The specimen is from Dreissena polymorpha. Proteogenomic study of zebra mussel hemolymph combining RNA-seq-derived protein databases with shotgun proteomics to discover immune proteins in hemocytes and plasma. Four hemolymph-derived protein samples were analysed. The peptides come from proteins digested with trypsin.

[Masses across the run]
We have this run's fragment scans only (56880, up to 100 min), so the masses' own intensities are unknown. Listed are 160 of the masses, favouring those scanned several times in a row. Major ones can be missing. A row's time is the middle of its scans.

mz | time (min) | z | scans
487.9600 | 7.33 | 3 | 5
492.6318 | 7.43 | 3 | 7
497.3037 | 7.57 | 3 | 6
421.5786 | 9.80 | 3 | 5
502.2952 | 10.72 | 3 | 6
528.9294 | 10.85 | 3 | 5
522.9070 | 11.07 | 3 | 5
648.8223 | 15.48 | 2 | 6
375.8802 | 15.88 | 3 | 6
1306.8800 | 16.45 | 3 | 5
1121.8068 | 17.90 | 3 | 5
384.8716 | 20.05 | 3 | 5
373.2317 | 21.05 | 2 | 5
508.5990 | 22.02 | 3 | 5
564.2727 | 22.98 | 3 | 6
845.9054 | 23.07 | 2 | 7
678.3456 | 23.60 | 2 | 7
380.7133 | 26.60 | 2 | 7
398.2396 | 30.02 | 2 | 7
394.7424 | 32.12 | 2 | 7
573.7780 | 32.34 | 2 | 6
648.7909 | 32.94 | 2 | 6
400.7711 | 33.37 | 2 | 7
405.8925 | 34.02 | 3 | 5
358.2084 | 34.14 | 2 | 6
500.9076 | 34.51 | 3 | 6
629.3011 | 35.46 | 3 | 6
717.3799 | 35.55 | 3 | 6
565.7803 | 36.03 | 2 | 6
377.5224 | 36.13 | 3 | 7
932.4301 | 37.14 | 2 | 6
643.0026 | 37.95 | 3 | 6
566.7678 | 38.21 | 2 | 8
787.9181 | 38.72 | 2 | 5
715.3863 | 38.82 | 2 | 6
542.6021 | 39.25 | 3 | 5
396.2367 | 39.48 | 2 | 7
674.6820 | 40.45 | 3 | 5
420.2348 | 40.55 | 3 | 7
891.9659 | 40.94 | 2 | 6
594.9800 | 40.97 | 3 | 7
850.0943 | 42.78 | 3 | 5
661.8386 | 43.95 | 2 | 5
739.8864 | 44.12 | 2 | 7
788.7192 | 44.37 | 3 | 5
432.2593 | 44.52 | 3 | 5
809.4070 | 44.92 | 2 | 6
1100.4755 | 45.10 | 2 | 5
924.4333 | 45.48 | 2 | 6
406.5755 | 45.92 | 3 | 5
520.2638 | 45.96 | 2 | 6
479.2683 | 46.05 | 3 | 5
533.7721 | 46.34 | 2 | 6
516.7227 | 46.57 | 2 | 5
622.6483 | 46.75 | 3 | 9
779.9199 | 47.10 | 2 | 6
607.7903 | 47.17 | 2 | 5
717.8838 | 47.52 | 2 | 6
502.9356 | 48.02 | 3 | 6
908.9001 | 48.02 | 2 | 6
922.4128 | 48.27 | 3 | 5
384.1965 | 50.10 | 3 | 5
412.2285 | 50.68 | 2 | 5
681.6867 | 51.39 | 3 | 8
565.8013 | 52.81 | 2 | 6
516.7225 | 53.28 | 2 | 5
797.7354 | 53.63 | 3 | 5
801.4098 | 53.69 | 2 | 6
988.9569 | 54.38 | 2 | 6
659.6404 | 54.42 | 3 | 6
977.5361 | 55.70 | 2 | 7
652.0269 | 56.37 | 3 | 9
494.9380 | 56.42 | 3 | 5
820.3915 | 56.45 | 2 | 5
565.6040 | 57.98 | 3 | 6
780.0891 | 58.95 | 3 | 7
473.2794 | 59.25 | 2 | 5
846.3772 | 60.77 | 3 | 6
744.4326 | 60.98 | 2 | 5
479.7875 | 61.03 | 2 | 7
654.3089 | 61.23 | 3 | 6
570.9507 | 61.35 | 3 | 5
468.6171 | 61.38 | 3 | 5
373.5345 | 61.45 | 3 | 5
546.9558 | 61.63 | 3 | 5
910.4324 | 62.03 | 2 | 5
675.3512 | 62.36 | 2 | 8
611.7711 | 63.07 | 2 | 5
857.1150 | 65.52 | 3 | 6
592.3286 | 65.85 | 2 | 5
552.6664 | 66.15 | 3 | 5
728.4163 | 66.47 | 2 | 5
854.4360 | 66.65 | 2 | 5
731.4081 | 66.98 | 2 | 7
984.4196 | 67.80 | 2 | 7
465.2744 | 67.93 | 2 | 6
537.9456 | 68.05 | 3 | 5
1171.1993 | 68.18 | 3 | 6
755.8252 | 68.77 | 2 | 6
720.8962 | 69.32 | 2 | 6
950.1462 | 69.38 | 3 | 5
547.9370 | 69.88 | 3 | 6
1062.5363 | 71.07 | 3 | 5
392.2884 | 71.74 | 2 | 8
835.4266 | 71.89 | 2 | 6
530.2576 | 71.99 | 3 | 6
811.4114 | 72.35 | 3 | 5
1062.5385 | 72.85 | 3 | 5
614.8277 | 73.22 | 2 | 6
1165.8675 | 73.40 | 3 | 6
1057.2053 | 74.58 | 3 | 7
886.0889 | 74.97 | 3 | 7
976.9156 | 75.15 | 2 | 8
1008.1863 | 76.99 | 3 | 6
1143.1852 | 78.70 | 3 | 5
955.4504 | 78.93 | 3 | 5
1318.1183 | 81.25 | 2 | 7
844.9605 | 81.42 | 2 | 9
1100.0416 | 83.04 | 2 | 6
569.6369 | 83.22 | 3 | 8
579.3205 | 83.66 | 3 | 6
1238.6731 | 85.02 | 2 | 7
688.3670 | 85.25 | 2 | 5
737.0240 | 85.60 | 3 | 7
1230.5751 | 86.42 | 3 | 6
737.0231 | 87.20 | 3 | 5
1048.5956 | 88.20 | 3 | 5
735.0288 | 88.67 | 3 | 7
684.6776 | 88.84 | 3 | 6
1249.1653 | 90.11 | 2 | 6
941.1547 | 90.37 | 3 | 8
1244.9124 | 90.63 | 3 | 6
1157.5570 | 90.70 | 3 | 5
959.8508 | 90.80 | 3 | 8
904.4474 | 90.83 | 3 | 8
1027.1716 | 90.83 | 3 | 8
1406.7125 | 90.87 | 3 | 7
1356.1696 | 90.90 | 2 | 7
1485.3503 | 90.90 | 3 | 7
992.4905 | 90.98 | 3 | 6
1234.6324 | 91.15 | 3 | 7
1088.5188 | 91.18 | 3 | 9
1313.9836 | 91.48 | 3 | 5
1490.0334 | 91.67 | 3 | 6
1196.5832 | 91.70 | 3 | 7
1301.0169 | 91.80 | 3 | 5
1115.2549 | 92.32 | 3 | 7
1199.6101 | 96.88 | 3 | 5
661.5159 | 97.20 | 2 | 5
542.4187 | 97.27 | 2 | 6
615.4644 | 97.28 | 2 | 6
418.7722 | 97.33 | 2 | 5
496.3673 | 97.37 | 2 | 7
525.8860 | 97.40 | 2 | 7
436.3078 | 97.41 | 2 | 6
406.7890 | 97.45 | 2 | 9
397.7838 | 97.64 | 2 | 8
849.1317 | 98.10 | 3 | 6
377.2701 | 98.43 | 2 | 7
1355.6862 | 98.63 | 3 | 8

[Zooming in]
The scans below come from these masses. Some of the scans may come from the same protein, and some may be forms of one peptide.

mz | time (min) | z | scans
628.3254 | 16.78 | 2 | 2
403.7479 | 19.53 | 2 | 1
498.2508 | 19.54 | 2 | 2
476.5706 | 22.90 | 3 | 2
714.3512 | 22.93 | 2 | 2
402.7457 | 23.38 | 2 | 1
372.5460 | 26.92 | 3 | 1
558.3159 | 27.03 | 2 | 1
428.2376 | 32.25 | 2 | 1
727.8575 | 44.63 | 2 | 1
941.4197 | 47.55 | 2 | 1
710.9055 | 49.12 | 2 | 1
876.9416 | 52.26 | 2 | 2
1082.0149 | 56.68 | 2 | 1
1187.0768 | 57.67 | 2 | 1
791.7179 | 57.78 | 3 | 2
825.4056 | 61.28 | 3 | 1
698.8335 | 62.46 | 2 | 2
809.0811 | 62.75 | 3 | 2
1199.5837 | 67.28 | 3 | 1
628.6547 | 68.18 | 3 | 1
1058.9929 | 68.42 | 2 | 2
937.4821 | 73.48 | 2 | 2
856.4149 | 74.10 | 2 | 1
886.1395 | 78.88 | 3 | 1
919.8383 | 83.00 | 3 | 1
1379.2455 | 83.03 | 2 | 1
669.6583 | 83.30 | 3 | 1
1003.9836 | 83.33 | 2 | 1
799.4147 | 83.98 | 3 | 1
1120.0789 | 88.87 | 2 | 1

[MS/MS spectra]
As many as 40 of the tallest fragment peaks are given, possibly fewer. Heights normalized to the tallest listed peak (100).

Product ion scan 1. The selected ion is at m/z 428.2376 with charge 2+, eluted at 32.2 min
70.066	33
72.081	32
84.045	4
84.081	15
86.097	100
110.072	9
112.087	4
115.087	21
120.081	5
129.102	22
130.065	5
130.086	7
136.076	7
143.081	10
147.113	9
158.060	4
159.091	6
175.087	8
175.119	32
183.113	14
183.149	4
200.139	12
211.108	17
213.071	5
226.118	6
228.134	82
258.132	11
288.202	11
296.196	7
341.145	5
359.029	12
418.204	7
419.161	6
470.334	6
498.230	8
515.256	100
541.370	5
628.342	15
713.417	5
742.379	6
Ranking:
1. LNIPQDR: 0.99
Source protein: L-dopachrome isomerase (DPMN_014726, A0A9D4S3R0)
Fragment assignments: 175.12 y1, 418.20 y3, 515.26 y4, 258.13 y4^2+, 628.34 y5, 742.38 y6, 228.13 b2, 498.23 y4-NH3, 211.11 b2-NH3, 200.14 a2, 226.12 PQ internal, 341.15 PQD internal, 70.07 Imm-P, 84.05 Imm-Q-NH3, 86.10 Imm-L/I, 112.09 Imm-R-NH3

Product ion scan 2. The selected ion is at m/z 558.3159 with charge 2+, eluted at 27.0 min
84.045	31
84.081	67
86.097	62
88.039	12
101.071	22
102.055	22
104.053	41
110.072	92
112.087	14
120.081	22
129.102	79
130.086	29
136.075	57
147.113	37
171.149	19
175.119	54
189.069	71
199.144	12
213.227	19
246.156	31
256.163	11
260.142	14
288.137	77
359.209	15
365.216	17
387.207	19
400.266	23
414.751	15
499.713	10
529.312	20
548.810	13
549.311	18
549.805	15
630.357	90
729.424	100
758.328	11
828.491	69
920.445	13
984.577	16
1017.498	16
Ranking:
1. MGVVVTEKPR: 0.99
Source protein: Actin-modulator (DPMN_121119, A0A9D4GPX7)
Fragment assignments: 175.12 y1, 400.27 y3, 529.31 y4, 630.36 y5, 729.42 y6, 365.22 y6^2+, 828.49 y7, 414.75 y7^2+, 984.58 y9, 189.07 b2, 288.14 b3, 387.21 b4, 260.14 a3, 359.21 a4, 549.31 precursor-H2O^2+, 549.81 precursor-NH3^2+, 171.15 VV-CO internal, 199.14 VV internal, 256.16 GVV internal, 84.05 Imm-E-H2O, 84.08 Imm-K-NH3, 102.06 Imm-E, 104.05 Imm-M, 112.09 Imm-R-NH3

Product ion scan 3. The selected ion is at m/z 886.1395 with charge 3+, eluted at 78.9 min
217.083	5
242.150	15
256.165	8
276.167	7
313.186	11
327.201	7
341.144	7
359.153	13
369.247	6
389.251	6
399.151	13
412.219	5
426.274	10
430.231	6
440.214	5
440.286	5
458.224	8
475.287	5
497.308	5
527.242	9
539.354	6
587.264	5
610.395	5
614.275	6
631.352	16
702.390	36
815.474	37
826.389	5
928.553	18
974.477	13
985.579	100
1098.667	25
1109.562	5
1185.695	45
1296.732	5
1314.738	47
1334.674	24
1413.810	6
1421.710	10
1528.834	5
Ranking:
1. AVAALLAVPDADKSPQMNEFLSQIK: 0.90
Source protein: TATA-binding protein interacting (TIP20) domain-containing protein (DPMN_021261, A0A9D4SBN0)
Fragment assignments: 475.29 y4, 1109.56 y9, 1334.67 y11, 1421.71 y12, 974.48 y17^2+, 242.15 b3, 313.19 b4, 426.27 b5, 539.35 b6, 610.40 b7

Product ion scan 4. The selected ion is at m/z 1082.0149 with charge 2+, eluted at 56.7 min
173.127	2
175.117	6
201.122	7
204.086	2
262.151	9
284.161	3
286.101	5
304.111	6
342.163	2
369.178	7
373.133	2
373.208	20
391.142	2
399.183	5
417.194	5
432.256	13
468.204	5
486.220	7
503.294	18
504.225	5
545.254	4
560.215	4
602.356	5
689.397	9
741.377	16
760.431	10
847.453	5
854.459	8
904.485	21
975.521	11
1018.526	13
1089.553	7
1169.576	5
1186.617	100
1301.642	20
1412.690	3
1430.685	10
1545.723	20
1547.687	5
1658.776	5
Ranking: not identified

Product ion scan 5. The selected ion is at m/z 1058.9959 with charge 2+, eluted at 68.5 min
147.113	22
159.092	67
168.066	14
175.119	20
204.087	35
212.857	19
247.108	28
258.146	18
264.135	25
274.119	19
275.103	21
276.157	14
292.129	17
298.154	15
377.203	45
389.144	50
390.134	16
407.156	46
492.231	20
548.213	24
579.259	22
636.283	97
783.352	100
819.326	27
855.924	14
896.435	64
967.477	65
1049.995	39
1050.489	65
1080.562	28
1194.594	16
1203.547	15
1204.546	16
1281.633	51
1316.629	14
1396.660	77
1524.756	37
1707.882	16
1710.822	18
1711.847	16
Ranking:
1. QYDWKDSNLALFGSDTEK: 0.99
Source protein: Actin-modulator (DPMN_121119, A0A9D4GPX7)
Fragment assignments: 147.11 y1, 276.16 y2, 377.20 y3, 492.23 y4, 579.26 y5, 636.28 y6, 783.35 y7, 896.44 y8, 967.48 y9, 1080.56 y10, 1194.59 y11, 1281.63 y12, 1396.66 y13, 1524.76 y14, 1710.82 y15, 855.92 y15^2+, 292.13 b2, 407.16 b3, 258.15 y2-H2O, 274.12 b2-H2O, 275.10 b2-NH3, 389.14 b3-H2O, 390.13 b3-NH3, 819.33 b6-NH3, 1203.55 b10-H2O, 1316.63 b11-H2O, 264.14 a2, 1050.00 precursor-H2O^2+, 1050.49 precursor-NH3^2+, 159.09 Imm-W, 1204.55 b10-H2O isotope

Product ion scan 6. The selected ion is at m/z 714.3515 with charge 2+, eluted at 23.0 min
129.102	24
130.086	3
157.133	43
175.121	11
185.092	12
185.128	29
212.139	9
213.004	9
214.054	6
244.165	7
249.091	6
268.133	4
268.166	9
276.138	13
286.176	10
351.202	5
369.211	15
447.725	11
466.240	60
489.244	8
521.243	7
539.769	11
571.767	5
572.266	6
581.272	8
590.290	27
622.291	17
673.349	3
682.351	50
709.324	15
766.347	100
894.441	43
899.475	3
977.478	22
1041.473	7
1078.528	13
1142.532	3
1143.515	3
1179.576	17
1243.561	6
Ranking:
1. AITTM[Oxidation]KGGADSGFR: 0.99
Source protein: Actin-modulator (DPMN_121119, A0A9D4GPX7)
Fragment assignments: 175.12 y1, 466.24 y4, 581.27 y5, 709.32 y7, 766.35 y8, 894.44 y9, 447.73 y9^2+, 1041.47 y10, 521.24 y10^2+, 1142.53 y11, 571.77 y11^2+, 1243.56 y12, 622.29 y12^2+, 185.13 b2, 286.18 b3, 977.48 y10-CH4SO, 489.24 y10-CH4SO^2+, 1078.53 y11-CH4SO, 539.77 y11-CH4SO^2+, 1179.58 y12-CH4SO, 590.29 y12-CH4SO^2+, 268.17 b3-H2O, 369.21 b4-H2O, 157.13 a2, 682.35 precursor-CH4SO^2+, 249.09 TM[Oxidation] internal, 276.14 M[Oxidation]K internal, 572.27 y11^2+ isotope

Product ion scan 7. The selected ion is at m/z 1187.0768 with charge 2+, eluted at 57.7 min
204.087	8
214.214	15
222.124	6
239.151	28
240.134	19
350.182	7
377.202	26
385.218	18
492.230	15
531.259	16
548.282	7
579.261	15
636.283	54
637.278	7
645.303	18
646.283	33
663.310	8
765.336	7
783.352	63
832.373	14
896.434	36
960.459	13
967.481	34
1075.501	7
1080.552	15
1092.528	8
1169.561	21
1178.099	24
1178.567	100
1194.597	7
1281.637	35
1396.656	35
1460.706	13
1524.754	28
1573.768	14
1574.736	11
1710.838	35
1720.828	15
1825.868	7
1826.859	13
Relative to scan 5, this peptide measures about 256.16 Da heavier. Recurring here: scan 5's y8, y9, y10, y11, y12, y13, y14 and y15. Moved by the same mass: scan 5's b2 to 548.28 (b4 here), b3 to 663.31 (b5 here).
Ranking:
1. QKQYDWKDSNLALFGSDTEK: 0.99
Source protein: Actin-modulator (DPMN_121119, A0A9D4GPX7)
Fragment assignments: 377.20 y3, 492.23 y4, 579.26 y5, 636.28 y6, 783.35 y7, 896.43 y8, 967.48 y9, 1080.55 y10, 1194.60 y11, 1281.64 y12, 1396.66 y13, 1524.75 y14, 1710.84 y15, 1825.87 y16, 385.22 b3, 548.28 b4, 663.31 b5, 765.34 y7-H2O, 239.15 b2-H2O, 240.13 b2-NH3, 531.26 b4-NH3, 645.30 b5-H2O, 646.28 b5-NH3, 960.46 b7-NH3, 1573.77 b13-NH3, 1720.83 b14-NH3, 1178.57 precursor-NH3^2+, 1826.86 y16 isotope

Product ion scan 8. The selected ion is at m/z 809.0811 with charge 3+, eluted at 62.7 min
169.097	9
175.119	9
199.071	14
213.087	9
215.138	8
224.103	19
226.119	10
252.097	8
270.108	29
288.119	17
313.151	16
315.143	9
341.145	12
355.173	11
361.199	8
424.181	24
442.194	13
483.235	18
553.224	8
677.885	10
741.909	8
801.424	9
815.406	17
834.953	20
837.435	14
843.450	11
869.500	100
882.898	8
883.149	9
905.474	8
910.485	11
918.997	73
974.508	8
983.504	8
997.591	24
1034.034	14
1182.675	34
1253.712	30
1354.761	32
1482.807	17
Ranking:
1. ESAATEPAWQTAGQKPGLQIWR: 0.99
Source protein: a variant or close relative of Actin-modulator (DPMN_121119, A0A9D4GPX7)
Fragment assignments: 175.12 y1, 361.20 y2, 869.50 y7, 997.59 y8, 1182.68 y10, 1253.71 y11, 1354.76 y12, 677.89 y12^2+, 1482.81 y13, 741.91 y13^2+, 834.95 y14^2+, 919.00 y16^2+, 1034.03 y18^2+, 288.12 b3, 910.49 y16-NH3^2+, 974.51 y17-H2O^2+, 199.07 b2-H2O, 270.11 b3-H2O, 341.15 b4-H2O, 442.19 b5-H2O, 169.10 PA internal, 315.14 WQ internal, 483.24 PAWQ internal

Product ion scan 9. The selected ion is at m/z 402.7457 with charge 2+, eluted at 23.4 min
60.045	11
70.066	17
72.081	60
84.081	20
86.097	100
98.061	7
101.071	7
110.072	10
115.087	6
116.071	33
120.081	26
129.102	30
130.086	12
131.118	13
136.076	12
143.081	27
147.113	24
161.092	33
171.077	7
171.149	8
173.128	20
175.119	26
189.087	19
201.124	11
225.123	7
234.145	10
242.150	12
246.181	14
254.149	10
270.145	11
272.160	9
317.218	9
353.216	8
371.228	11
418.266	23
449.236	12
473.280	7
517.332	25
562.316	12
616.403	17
Ranking:
1. STVVTAVK: 0.99
Source protein: TATA-binding protein interacting (TIP20) domain-containing protein (DPMN_021261, A0A9D4SBN0)
Fragment assignments: 147.11 y1, 246.18 y2, 317.22 y3, 418.27 y4, 517.33 y5, 616.40 y6, 189.09 b2, 129.10 y1-H2O, 130.09 y1-NH3, 201.12 y4-NH3^2+, 171.08 b2-H2O, 270.15 b3-H2O, 60.05 a1, 161.09 a2, 254.15 VTA-H2O internal, 272.16 VTA internal, 371.23 VVTA internal, 72.08 Imm-V, 84.08 Imm-K-NH3

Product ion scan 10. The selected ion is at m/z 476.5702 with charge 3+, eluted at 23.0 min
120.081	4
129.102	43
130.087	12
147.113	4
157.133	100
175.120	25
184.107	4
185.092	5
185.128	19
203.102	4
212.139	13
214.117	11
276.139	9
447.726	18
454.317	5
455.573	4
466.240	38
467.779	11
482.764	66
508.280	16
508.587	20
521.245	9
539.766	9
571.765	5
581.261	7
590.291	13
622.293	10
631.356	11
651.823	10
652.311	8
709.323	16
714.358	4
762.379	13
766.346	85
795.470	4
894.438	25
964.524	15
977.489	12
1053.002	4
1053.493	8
The same neutral mass as scan 6, in a different charge state and at about the same time. The peaks in common include that scan's y5, y7, y8, y9, y9^2+, y10^2+, y11^2+ and y12^2+.
Ranking:
1. AITTM[Oxidation]KGGADSGFR: 0.99
Source protein: Actin-modulator (DPMN_121119, A0A9D4GPX7)
Fragment assignments: 175.12 y1, 466.24 y4, 581.26 y5, 652.31 y6, 709.32 y7, 766.35 y8, 894.44 y9, 447.73 y9^2+, 521.25 y10^2+, 571.77 y11^2+, 622.29 y12^2+, 185.13 b2, 539.77 y11-CH4SO^2+, 590.29 y12-CH4SO^2+, 157.13 a2, 185.09 TT-H2O internal, 203.10 TT internal, 276.14 M[Oxidation]K internal, 120.08 Imm-F

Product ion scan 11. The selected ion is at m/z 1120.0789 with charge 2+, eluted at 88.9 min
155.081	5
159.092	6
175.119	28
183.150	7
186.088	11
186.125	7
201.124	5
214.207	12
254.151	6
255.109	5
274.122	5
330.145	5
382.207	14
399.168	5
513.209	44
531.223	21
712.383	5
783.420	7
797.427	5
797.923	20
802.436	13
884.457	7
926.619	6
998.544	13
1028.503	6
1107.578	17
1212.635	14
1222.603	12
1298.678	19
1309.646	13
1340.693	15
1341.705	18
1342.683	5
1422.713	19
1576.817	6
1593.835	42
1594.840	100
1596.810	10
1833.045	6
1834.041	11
Ranking:
1. FPELESLISDPLQYVC[Carbamidomethyl]TVK via the M+1 peak: 0.80
2. something else: 0.20
Source protein: U4/U6 small nuclear ribonucleoprotein Prp31 (DPMN_025450, A0A9D4RCK1), if the peptide is right
Fragment assignments: 1107.58 y9, 1222.60 y10, 1309.65 y11, 1422.71 y12, 1341.71 b12

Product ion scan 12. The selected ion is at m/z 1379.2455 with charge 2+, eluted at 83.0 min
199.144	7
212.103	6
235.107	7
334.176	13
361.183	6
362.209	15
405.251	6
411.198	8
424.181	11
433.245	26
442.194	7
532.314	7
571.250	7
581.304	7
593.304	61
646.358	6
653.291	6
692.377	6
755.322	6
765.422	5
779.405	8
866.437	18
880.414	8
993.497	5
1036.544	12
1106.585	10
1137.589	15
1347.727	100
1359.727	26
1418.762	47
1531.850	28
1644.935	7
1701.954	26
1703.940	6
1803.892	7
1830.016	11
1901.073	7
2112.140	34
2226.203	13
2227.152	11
Ranking:
1. VVYAVNPNAQGLLAPITGISSVPSFSR: 0.75
2. something else: 0.25
Fragment assignments: 593.30 y5, 692.38 y6, 779.41 y7, 866.44 y8, 1036.54 y10, 1137.59 y11, 1347.73 y13, 1418.76 y14, 1531.85 y15, 1644.94 y16, 1701.95 y17, 1830.02 y18, 2112.14 y21, 2226.20 y22, 199.14 b2, 362.21 b3, 433.25 b4, 532.31 b5, 646.36 b6, 1703.94 b17-H2O, 405.25 a4, 212.10 NP internal, 235.11 YA internal, 334.18 VYA internal, 411.20 PNAQ internal, 581.30 PNAQGL internal

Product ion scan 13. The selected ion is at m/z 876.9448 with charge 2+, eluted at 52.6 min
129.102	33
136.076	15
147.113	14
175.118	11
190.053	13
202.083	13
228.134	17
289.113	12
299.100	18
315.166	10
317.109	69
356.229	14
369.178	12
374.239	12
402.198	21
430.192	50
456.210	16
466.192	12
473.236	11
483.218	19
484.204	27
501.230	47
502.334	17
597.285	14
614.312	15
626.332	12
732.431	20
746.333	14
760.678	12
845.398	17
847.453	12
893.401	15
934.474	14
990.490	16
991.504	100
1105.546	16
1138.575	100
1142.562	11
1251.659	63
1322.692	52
Ranking:
1. DSNLALFGSDTEKQVK via the M+1 peak: 0.90
2. DSNLALFGSDTEKNIK via the M+1 peak: 0.05
Different peptides fit this precursor.
Source protein: Actin-modulator (DPMN_121119, A0A9D4GPX7)
Fragment assignments (best match): 147.11 y1, 374.24 y3, 502.33 y4, 732.43 y6, 847.45 y7, 934.47 y8, 991.50 y9, 1138.58 y10, 1251.66 y11, 626.33 y11^2+, 1322.69 y12, 317.11 b3, 430.19 b4, 501.23 b5, 614.31 b6, 129.10 y1-H2O, 356.23 y3-H2O, 299.10 b3-H2O, 483.22 b5-H2O, 484.20 b5-NH3, 597.29 b6-NH3, 289.11 a3, 402.20 a4, 473.24 a5, 202.08 SN internal, 228.13 NL internal, 315.17 SNL internal

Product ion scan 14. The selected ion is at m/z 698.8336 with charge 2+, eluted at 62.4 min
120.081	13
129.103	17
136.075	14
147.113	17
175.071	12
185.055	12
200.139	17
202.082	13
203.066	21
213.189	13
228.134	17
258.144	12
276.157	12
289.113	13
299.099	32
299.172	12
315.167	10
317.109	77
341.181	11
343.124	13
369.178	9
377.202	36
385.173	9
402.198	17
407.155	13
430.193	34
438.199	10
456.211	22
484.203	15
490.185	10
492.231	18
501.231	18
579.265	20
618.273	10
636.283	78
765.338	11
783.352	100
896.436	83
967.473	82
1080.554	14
Against scan 5, this peptide measures about 720.32 Da lighter. Recurring here: that scan's y3, y4, y5, y6, y7, y8, y9 and y10.
Ranking:
1. DSNLALFGSDTEK: 0.99
Source protein: Actin-modulator (DPMN_121119, A0A9D4GPX7)
Fragment assignments: 147.11 y1, 276.16 y2, 377.20 y3, 492.23 y4, 579.27 y5, 636.28 y6, 783.35 y7, 896.44 y8, 967.47 y9, 1080.55 y10, 203.07 b2, 317.11 b3, 430.19 b4, 501.23 b5, 129.10 y1-H2O, 258.14 y2-H2O, 618.27 y6-H2O, 765.34 y7-H2O, 185.06 b2-H2O, 299.10 b3-H2O, 484.20 b5-NH3, 175.07 a2, 289.11 a3, 402.20 a4, 200.14 NL-CO internal, 202.08 SN internal, 228.13 NL internal, 299.17 NLA internal, 315.17 SNL internal, 407.16 FGSD internal, 120.08 Imm-F

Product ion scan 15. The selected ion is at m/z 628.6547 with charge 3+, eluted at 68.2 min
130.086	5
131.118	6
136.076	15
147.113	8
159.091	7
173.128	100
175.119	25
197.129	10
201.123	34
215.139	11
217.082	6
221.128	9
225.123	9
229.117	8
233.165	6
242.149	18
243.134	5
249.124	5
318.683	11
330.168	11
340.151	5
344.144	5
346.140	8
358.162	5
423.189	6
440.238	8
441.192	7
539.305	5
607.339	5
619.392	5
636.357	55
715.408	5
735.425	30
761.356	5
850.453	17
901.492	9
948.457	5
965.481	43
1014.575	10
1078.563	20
Ranking:
1. TVELDTFLN[Deamidated]DVPVQHR: 0.99
Source protein: Actin-modulator (DPMN_121119, A0A9D4GPX7)
Fragment assignments: 175.12 y1, 440.24 y3, 539.31 y4, 636.36 y5, 318.68 y5^2+, 735.43 y6, 850.45 y7, 965.48 y8, 1078.56 y9, 201.12 b2, 330.17 b3, 948.46 y8-NH3, 173.13 a2, 197.13 VP internal, 215.14 EL-CO internal, 217.08 DT internal, 221.13 TF-CO internal, 225.12 EL-H2O internal, 229.12 VE internal, 243.13 EL internal, 249.12 TF internal, 340.15 ELD-H2O internal, 344.14 LN[Deamidated]D internal, 358.16 ELD internal

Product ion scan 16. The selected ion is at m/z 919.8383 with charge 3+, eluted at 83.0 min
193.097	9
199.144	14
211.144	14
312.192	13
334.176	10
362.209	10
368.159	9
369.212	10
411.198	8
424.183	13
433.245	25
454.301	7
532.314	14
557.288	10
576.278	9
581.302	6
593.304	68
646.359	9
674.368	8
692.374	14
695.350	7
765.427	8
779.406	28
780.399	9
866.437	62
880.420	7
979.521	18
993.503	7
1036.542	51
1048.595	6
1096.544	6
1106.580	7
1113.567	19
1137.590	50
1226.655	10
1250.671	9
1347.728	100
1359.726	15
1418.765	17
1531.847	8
Ranking:
1. VVYAVNPNAQGLLAPITGISSVPSFSR: 0.75
2. something else: 0.25
Fragment assignments: 593.30 y5, 692.37 y6, 779.41 y7, 866.44 y8, 979.52 y9, 1036.54 y10, 1137.59 y11, 1250.67 y12, 1347.73 y13, 674.37 y13^2+, 1418.77 y14, 1531.85 y15, 199.14 b2, 362.21 b3, 433.25 b4, 532.31 b5, 646.36 b6, 1113.57 b11, 1226.66 b12, 576.28 y5-NH3, 1096.54 b11-NH3, 211.14 PI internal, 312.19 PIT internal, 334.18 VYA internal, 369.21 PITG internal, 411.20 PNAQ internal, 581.30 PNAQGL internal

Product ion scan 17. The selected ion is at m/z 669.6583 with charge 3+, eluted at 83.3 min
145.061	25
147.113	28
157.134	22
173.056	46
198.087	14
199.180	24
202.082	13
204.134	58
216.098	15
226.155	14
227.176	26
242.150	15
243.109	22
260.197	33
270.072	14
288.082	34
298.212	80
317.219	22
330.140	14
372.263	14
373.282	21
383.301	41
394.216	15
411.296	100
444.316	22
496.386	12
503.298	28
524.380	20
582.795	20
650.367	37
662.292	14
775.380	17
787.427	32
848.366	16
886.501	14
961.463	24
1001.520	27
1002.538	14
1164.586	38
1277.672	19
Ranking:
1. DGDSNQLLYDVHFWIGK: 0.99
Source protein: Actin-modulator (DPMN_121119, A0A9D4GPX7)
Fragment assignments: 147.11 y1, 204.13 y2, 317.22 y3, 503.30 y4, 650.37 y5, 787.43 y6, 394.22 y6^2+, 886.50 y7, 1001.52 y8, 1164.59 y9, 582.80 y9^2+, 1277.67 y10, 173.06 b2, 288.08 b3, 270.07 b3-H2O, 145.06 a2, 199.18 LL-CO internal, 202.08 SN internal, 227.18 LL internal, 242.15 QL internal, 243.11 NQ internal, 330.14 SNQ internal

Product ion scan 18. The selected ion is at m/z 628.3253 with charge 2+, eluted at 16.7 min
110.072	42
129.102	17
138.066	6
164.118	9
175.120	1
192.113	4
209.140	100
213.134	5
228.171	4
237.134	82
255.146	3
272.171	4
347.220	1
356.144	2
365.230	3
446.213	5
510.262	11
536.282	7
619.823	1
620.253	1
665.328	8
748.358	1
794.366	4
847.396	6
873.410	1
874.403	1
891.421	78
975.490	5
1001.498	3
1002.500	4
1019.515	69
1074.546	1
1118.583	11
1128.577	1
Ranking:
1. HVKPEEYTPR: 0.99
Source protein: Actin-modulator (DPMN_121119, A0A9D4GPX7)
Fragment assignments: 175.12 y1, 272.17 y2, 536.28 y4, 665.33 y5, 794.37 y6, 891.42 y7, 446.21 y7^2+, 1019.52 y8, 510.26 y8^2+, 1118.58 y9, 237.13 b2, 365.23 b3, 255.15 y2-NH3, 873.41 y7-H2O, 1001.50 y8-H2O, 347.22 b3-H2O, 209.14 a2, 228.17 VK internal, 356.14 PEE internal, 620.25 PEEYT internal, 110.07 Imm-H, 1002.50 y8-H2O isotope

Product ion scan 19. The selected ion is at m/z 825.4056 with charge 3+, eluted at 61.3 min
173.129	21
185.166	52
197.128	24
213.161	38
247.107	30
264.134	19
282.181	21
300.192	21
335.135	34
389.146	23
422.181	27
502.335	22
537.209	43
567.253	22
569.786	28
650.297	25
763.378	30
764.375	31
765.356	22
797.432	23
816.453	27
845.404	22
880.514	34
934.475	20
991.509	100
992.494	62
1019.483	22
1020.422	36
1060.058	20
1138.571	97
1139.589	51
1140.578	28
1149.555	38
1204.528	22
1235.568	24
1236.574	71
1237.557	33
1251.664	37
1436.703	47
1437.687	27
Ranking:
1. QYDWKDSN[Deamidated]LALFGSDTEKQVK via the M+1 peak: 0.50
2. QYDWKDSNLALFGSDTEKQVK via the M+2 peak: 0.35
3. something else: 0.15
The 1 Da shift has two readings: isotope or deamidation.
Source protein: Actin-modulator (DPMN_121119, A0A9D4GPX7)
Fragment assignments (best match): 502.34 y4, 934.48 y8, 991.51 y9, 1138.57 y10, 569.79 y10^2+, 1251.66 y11, 389.15 b3-H2O, 1020.42 b8-H2O, 567.25 b9-H2O^2+, 1204.53 b10-H2O, 264.13 a2

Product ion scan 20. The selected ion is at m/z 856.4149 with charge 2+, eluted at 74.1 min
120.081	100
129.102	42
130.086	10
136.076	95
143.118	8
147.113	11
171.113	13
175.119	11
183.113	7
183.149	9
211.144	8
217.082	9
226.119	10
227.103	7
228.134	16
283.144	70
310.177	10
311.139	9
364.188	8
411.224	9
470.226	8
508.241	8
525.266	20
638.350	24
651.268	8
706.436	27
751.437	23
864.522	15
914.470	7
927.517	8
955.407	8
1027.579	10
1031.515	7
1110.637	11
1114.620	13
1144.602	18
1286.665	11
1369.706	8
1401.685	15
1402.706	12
Ranking:
1. FYDGDSYIILNTYK: 0.99
Source protein: Actin-modulator (DPMN_121119, A0A9D4GPX7)
Fragment assignments: 147.11 y1, 310.18 y2, 411.22 y3, 525.27 y4, 638.35 y5, 751.44 y6, 864.52 y7, 1027.58 y8, 1114.62 y9, 1286.67 y11, 1401.69 y12, 311.14 b2, 129.10 y1-H2O, 130.09 y1-NH3, 508.24 y4-NH3, 283.14 a2, 228.13 LN internal, 364.19 SYI internal, 120.08 Imm-F, 136.08 Imm-Y

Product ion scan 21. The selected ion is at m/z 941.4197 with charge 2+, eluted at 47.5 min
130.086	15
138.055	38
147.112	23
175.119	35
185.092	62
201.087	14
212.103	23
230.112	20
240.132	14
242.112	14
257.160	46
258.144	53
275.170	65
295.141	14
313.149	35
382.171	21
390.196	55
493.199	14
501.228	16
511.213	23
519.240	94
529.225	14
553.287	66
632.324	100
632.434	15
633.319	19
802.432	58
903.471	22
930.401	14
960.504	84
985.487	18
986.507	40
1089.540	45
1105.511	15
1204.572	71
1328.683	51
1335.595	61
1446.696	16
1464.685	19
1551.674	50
Ranking:
1. AGTTSEMDEGTGIIEDQK: 0.99
Source protein: Peptidase C2 calpain domain-containing protein (DPMN_004149, A0A9D4MR41)
Fragment assignments: 147.11 y1, 275.17 y2, 390.20 y3, 519.24 y4, 632.32 y5, 802.43 y7, 903.47 y8, 960.50 y9, 1089.54 y10, 1204.57 y11, 1335.60 y12, 1551.67 y14, 230.11 b3, 130.09 y1-NH3, 257.16 y2-H2O, 258.14 y2-NH3, 501.23 y4-H2O, 212.10 b3-H2O, 313.15 b4-H2O, 529.23 b6-H2O

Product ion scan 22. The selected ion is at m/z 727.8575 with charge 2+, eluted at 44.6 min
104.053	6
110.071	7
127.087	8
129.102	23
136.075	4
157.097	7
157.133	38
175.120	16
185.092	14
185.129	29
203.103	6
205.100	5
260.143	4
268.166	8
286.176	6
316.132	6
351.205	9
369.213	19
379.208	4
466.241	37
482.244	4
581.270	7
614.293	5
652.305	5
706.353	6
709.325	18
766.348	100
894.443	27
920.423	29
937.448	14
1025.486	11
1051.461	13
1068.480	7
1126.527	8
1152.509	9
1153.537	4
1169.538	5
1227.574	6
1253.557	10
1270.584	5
Against scan 10, this peptide measures about 27.01 Da heavier. The peaks in common include scan 10's b2, y1, y4, y5, y6, y7 and y8.
Ranking:
1. AITTMK[Carbamyl]GGADSGFR: 0.90
Source protein: Actin-modulator (DPMN_121119, A0A9D4GPX7)
Fragment assignments: 175.12 y1, 379.21 y3, 466.24 y4, 581.27 y5, 652.31 y6, 709.33 y7, 766.35 y8, 937.45 y9, 1068.48 y10, 1169.54 y11, 1270.58 y12, 185.13 b2, 286.18 b3, 920.42 y9-NH3, 1051.46 y10-NH3, 1152.51 y11-NH3, 1253.56 y12-NH3, 268.17 b3-H2O, 369.21 b4-H2O, 157.13 a2, 185.09 TT-H2O internal, 203.10 TT internal, 104.05 Imm-M

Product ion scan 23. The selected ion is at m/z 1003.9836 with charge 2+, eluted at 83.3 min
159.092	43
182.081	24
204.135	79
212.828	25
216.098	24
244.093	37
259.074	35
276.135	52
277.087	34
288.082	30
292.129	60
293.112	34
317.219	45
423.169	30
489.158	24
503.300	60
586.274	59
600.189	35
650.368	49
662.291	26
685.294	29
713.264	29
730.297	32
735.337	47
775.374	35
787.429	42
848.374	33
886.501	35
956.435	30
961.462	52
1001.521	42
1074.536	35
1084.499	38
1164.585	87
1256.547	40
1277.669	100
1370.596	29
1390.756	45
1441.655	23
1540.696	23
Same neutral mass as scan 17, at another charge and at about the same time. Recurring here: that scan's y3, y4, y5, y6, y7, y8, y9 and y10.
Ranking:
1. DGDSNQLLYDVHFWIGK: 0.99
Source protein: Actin-modulator (DPMN_121119, A0A9D4GPX7)
Fragment assignments: 204.14 y2, 317.22 y3, 503.30 y4, 650.37 y5, 787.43 y6, 886.50 y7, 1001.52 y8, 1164.59 y9, 1277.67 y10, 1390.76 y11, 288.08 b3, 489.16 b5, 730.30 b7, 600.19 b6-NH3, 159.09 Imm-W
Likely interfering peptide: NEWRPSWQGDNVAM[Oxidation]EVDYVEMFQY/3 at m/z 1003.76, with 182.08 y1, 244.09 b2, 586.27 b4, 956.44 b7, 1084.50 b8, 1256.55 b10, 1370.60 b11, 1540.70 b13

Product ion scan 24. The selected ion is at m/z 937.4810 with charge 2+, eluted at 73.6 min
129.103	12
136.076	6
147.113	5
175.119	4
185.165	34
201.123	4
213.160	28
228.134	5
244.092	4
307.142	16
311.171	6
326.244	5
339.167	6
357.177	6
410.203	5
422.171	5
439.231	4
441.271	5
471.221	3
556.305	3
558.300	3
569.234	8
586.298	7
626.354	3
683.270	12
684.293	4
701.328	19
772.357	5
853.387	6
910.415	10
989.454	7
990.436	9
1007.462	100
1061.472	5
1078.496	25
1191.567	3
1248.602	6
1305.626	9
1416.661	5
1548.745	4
Ranking:
1. VILDQGGLAPGGLNFDC[Carbamidomethyl]K: 0.99
Source protein: Xylose isomerase (DPMN_174955, A0A9D4E6C1)
Fragment assignments: 147.11 y1, 307.14 y2, 422.17 y3, 569.23 y4, 853.39 y7, 910.42 y8, 1007.46 y9, 1078.50 y10, 1248.60 y12, 1305.63 y13, 213.16 b2, 326.24 b3, 441.27 b4, 626.35 b6, 129.10 y1-H2O, 989.45 y9-H2O, 990.44 y9-NH3, 1061.47 y10-NH3, 1416.66 y14-NH3, 185.17 a2, 228.13 LN internal, 244.09 DQ internal, 357.18 LDQ internal, 439.23 PGGLN internal, 586.30 PGGLNF internal

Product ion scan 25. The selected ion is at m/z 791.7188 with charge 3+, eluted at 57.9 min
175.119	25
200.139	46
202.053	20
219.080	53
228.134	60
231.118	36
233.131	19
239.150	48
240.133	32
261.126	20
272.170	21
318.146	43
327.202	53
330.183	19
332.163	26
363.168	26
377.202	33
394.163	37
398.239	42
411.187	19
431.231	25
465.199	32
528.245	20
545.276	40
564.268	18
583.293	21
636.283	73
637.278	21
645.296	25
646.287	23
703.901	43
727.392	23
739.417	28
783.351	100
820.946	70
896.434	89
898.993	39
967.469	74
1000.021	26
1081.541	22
The same neutral mass as scan 7, in a different charge state and at about the same time. Shared peaks include scan 7's y3, y6, y7, y8 and y9.
Ranking:
1. QKQYDWKDSNLALFGSDTEK: 0.90
Source protein: Actin-modulator (DPMN_121119, A0A9D4GPX7)
Fragment assignments: 377.20 y3, 636.28 y6, 783.35 y7, 896.43 y8, 967.47 y9, 239.15 b2-H2O, 240.13 b2-NH3, 645.30 b5-H2O, 646.29 b5-NH3

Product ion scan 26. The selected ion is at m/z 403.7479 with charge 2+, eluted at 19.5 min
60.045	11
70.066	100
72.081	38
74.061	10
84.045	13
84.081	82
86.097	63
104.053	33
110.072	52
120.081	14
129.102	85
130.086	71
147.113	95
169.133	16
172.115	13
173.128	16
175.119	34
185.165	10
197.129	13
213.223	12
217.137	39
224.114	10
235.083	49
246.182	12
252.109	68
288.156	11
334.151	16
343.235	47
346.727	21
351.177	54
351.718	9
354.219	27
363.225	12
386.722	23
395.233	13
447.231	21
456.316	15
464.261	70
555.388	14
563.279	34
Ranking:
1. NHVLPVK: 0.99
Source protein: TLDc domain-containing protein (DPMN_118899, A0A9D4GHB5)
Fragment assignments: 147.11 y1, 246.18 y2, 343.24 y3, 456.32 y4, 555.39 y5, 346.73 y6^2+, 252.11 b2, 351.18 b3, 464.26 b4, 129.10 y1-H2O, 130.09 y1-NH3, 235.08 b2-NH3, 334.15 b3-NH3, 447.23 b4-NH3, 224.11 a2, 395.23 precursor-NH3^2+, 169.13 PV-CO internal, 197.13 PV internal, 70.07 Imm-P, 72.08 Imm-V, 84.08 Imm-K-NH3, 86.10 Imm-L/I, 110.07 Imm-H

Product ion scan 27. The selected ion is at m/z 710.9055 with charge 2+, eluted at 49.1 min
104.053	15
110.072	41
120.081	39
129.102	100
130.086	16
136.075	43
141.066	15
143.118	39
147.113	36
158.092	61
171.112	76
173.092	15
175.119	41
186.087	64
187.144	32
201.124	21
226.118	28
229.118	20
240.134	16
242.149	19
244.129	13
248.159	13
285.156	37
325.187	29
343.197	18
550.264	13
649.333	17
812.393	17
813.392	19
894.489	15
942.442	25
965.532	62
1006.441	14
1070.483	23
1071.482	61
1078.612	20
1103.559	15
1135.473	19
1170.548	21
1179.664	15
Ranking:
1. VAATIAEEKLFTK: 0.99
Source protein: Xylose isomerase (DPMN_174955, A0A9D4E6C1)
Fragment assignments: 147.11 y1, 248.16 y2, 894.49 y7, 965.53 y8, 1078.61 y9, 1179.66 y10, 171.11 b2, 242.15 b3, 343.20 b4, 129.10 y1-H2O, 130.09 y1-NH3, 325.19 b4-H2O, 143.12 a2, 226.12 AAT-H2O internal, 244.13 AAT internal, 120.08 Imm-F

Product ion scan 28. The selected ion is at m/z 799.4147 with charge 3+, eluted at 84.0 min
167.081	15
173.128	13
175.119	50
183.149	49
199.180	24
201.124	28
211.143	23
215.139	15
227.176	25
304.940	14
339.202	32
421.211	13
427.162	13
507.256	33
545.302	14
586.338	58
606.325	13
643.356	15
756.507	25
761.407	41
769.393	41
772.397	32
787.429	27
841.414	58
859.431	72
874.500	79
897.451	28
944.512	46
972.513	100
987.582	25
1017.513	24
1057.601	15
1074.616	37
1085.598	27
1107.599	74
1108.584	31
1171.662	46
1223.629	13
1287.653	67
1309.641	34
Ranking:
1. RFPELESLISDPLQYVC[Carbamidomethyl]TVK via the M+2 peak: 0.99
Source protein: U4/U6 small nuclear ribonucleoprotein Prp31 (DPMN_025450, A0A9D4RCK1)
Fragment assignments: 507.26 y4, 606.33 y5, 769.39 y6, 897.45 y7, 1107.60 y9, 1309.64 y11, 643.36 b5, 772.40 b6, 859.43 b7, 972.51 b8, 1085.60 b9, 1287.65 b11, 841.41 b7-H2O, 421.21 b7-H2O^2+, 1057.60 a9, 173.13 SL-CO internal, 183.15 PL-CO internal, 199.18 LI-CO internal, 201.12 SL internal, 211.14 PL internal, 227.18 LI internal, 339.20 PLQ internal

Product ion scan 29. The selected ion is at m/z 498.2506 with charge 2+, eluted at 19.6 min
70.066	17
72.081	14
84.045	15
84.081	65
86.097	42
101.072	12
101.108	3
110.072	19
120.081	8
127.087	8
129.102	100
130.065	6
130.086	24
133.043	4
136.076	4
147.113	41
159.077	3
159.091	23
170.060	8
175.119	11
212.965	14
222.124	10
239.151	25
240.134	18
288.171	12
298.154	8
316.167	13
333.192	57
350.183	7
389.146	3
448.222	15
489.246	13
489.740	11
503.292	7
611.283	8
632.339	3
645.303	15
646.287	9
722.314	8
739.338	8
Ranking:
1. QKQYDWK: 0.99
Source protein: Actin-modulator (DPMN_121119, A0A9D4GPX7)
Fragment assignments: 147.11 y1, 333.19 y2, 448.22 y3, 611.28 y4, 739.34 y5, 129.10 y1-H2O, 130.09 y1-NH3, 316.17 y2-NH3, 722.31 y5-NH3, 239.15 b2-H2O, 240.13 b2-NH3, 645.30 b5-H2O, 646.29 b5-NH3, 101.07 a1, 489.25 precursor-H2O^2+, 489.74 precursor-NH3^2+, 84.05 Imm-Q-NH3, 84.08 Imm-K-NH3, 101.11 Imm-K, 136.08 Imm-Y, 159.09 Imm-W

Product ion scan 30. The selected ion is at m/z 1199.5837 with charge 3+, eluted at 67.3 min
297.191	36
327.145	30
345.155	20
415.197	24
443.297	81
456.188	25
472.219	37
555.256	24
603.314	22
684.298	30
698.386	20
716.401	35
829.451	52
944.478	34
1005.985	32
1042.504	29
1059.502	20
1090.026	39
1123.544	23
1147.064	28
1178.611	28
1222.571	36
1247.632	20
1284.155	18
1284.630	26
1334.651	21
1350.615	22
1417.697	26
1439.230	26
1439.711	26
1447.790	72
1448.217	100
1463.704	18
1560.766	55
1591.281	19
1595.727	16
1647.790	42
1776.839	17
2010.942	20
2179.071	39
Ranking: unknown

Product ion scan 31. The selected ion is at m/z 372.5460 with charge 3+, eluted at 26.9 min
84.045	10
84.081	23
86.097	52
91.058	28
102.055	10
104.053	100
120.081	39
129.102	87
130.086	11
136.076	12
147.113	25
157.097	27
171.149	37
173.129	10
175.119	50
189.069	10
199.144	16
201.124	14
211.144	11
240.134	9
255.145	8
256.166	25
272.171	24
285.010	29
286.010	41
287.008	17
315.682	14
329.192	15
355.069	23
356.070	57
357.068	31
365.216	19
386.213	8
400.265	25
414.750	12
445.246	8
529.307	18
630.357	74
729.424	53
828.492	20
The same neutral mass as scan 2, at another charge and at about the same time. Shared peaks include that scan's y1, y3, y4, y5, y6, y6^2+, y7 and y7^2+.
Ranking:
1. MGVVVTEKPR: 0.99
Source protein: Actin-modulator (DPMN_121119, A0A9D4GPX7)
Fragment assignments: 175.12 y1, 272.17 y2, 400.27 y3, 529.31 y4, 630.36 y5, 315.68 y5^2+, 729.42 y6, 365.22 y6^2+, 828.49 y7, 414.75 y7^2+, 189.07 b2, 255.15 y2-NH3, 256.17 GVV internal, 84.05 Imm-E-H2O, 84.08 Imm-K-NH3, 102.06 Imm-E, 104.05 Imm-M

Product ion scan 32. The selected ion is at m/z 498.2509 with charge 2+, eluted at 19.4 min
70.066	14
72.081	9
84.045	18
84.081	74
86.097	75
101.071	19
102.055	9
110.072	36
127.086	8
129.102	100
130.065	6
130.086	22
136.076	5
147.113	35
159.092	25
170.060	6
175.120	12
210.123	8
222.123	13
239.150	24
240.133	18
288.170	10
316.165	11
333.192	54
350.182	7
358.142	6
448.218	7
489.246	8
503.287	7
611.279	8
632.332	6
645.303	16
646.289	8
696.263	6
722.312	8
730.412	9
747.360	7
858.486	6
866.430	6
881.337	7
Same precursor as scan 29 and at about the same time. Shared peaks include scan 29's y1, y2, y3 and y4.
Ranking:
1. QKQYDWK: 0.98
Source protein: Actin-modulator (DPMN_121119, A0A9D4GPX7)
Fragment assignments: 147.11 y1, 333.19 y2, 448.22 y3, 611.28 y4, 129.10 y1-H2O, 130.09 y1-NH3, 316.17 y2-NH3, 722.31 y5-NH3, 239.15 b2-H2O, 240.13 b2-NH3, 645.30 b5-H2O, 646.29 b5-NH3, 101.07 a1, 489.25 precursor-H2O^2+, 84.05 Imm-Q-NH3, 84.08 Imm-K-NH3, 136.08 Imm-Y, 159.09 Imm-W

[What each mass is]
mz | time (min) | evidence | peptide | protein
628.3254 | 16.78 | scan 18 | HVKPEEYTPR | Actin-modulator (A0A9D4GPX7)
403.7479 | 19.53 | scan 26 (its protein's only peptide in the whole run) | NHVLPVK | TLDc domain-containing protein (A0A9D4GHB5) (rests on one peptide)
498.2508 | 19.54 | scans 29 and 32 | QKQYDWK | Actin-modulator (A0A9D4GPX7)
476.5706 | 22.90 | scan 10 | AITTM[Oxidation]KGGADSGFR | Actin-modulator (A0A9D4GPX7)
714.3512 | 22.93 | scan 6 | AITTM[Oxidation]KGGADSGFR | Actin-modulator (A0A9D4GPX7)
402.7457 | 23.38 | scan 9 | STVVTAVK | TATA-binding protein interacting (TIP20) domain-containing protein (A0A9D4SBN0)
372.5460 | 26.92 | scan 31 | MGVVVTEKPR | Actin-modulator (A0A9D4GPX7)
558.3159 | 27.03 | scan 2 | MGVVVTEKPR | Actin-modulator (A0A9D4GPX7)
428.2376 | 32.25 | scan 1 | LNIPQDR | L-dopachrome isomerase (A0A9D4S3R0)
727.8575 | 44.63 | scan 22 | AITTMK[Carbamyl]GGADSGFR | Actin-modulator (A0A9D4GPX7)
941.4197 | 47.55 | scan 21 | AGTTSEMDEGTGIIEDQK | Peptidase C2 calpain domain-containing protein (A0A9D4MR41)
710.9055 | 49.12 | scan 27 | VAATIAEEKLFTK | Xylose isomerase (A0A9D4E6C1)
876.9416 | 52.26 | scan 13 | DSNLALFGSDTEKQVK via the M+1 peak | Actin-modulator (A0A9D4GPX7)
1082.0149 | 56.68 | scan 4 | unknown | -
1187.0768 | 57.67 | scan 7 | QKQYDWKDSNLALFGSDTEK | Actin-modulator (A0A9D4GPX7)
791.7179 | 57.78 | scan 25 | QKQYDWKDSNLALFGSDTEK | Actin-modulator (A0A9D4GPX7)
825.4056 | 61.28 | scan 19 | QYDWKDSN[Deamidated]LALFGSDTEKQVK via the M+1 peak (uncertain) | Actin-modulator (A0A9D4GPX7)
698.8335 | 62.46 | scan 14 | DSNLALFGSDTEK | Actin-modulator (A0A9D4GPX7)
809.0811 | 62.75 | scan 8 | ESAATEPAWQTAGQKPGLQIWR | a variant or close relative of Actin-modulator (A0A9D4GPX7)
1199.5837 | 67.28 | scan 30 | unknown | -
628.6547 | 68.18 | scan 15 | TVELDTFLN[Deamidated]DVPVQHR | Actin-modulator (A0A9D4GPX7)
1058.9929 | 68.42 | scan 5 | QYDWKDSNLALFGSDTEK | Actin-modulator (A0A9D4GPX7)
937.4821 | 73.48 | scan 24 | VILDQGGLAPGGLNFDC[Carbamidomethyl]K | Xylose isomerase (A0A9D4E6C1)
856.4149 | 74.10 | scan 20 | FYDGDSYIILNTYK | Actin-modulator (A0A9D4GPX7)
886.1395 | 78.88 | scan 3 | AVAALLAVPDADKSPQMNEFLSQIK | TATA-binding protein interacting (TIP20) domain-containing protein (A0A9D4SBN0)
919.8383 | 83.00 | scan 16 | VVYAVNPNAQGLLAPITGISSVPSFSR (uncertain) | -
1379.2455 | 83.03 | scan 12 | VVYAVNPNAQGLLAPITGISSVPSFSR (uncertain) | -
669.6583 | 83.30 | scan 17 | DGDSNQLLYDVHFWIGK | Actin-modulator (A0A9D4GPX7)
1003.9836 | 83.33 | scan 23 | DGDSNQLLYDVHFWIGK | Actin-modulator (A0A9D4GPX7)
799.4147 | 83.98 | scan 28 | RFPELESLISDPLQYVC[Carbamidomethyl]TVK via the M+2 peak | U4/U6 small nuclear ribonucleoprotein Prp31 (A0A9D4RCK1)
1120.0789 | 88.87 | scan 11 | FPELESLISDPLQYVC[Carbamidomethyl]TVK via the M+1 peak (uncertain) | U4/U6 small nuclear ribonucleoprotein Prp31 (A0A9D4RCK1), if the peptide is right

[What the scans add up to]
- Scans 2, 5, 6, 7, 8, 10, 13, 14, 15, 17, 18, 19, 20, 22, 23, 25, 29, 31 and 32: 13 peptides of Actin-modulator (DPMN_121119, A0A9D4GPX7) or of its close relatives.
- Scans 3 and 9: 2 peptides of TATA-binding protein interacting (TIP20) domain-containing protein (DPMN_021261, A0A9D4SBN0). These scans cover residues 266-273 and 462-486 of its 515 residues.
- Scans 24 and 27: 2 peptides of Xylose isomerase (DPMN_174955, A0A9D4E6C1). These scans cover residues 90-107 and 135-147 of its 202 residues.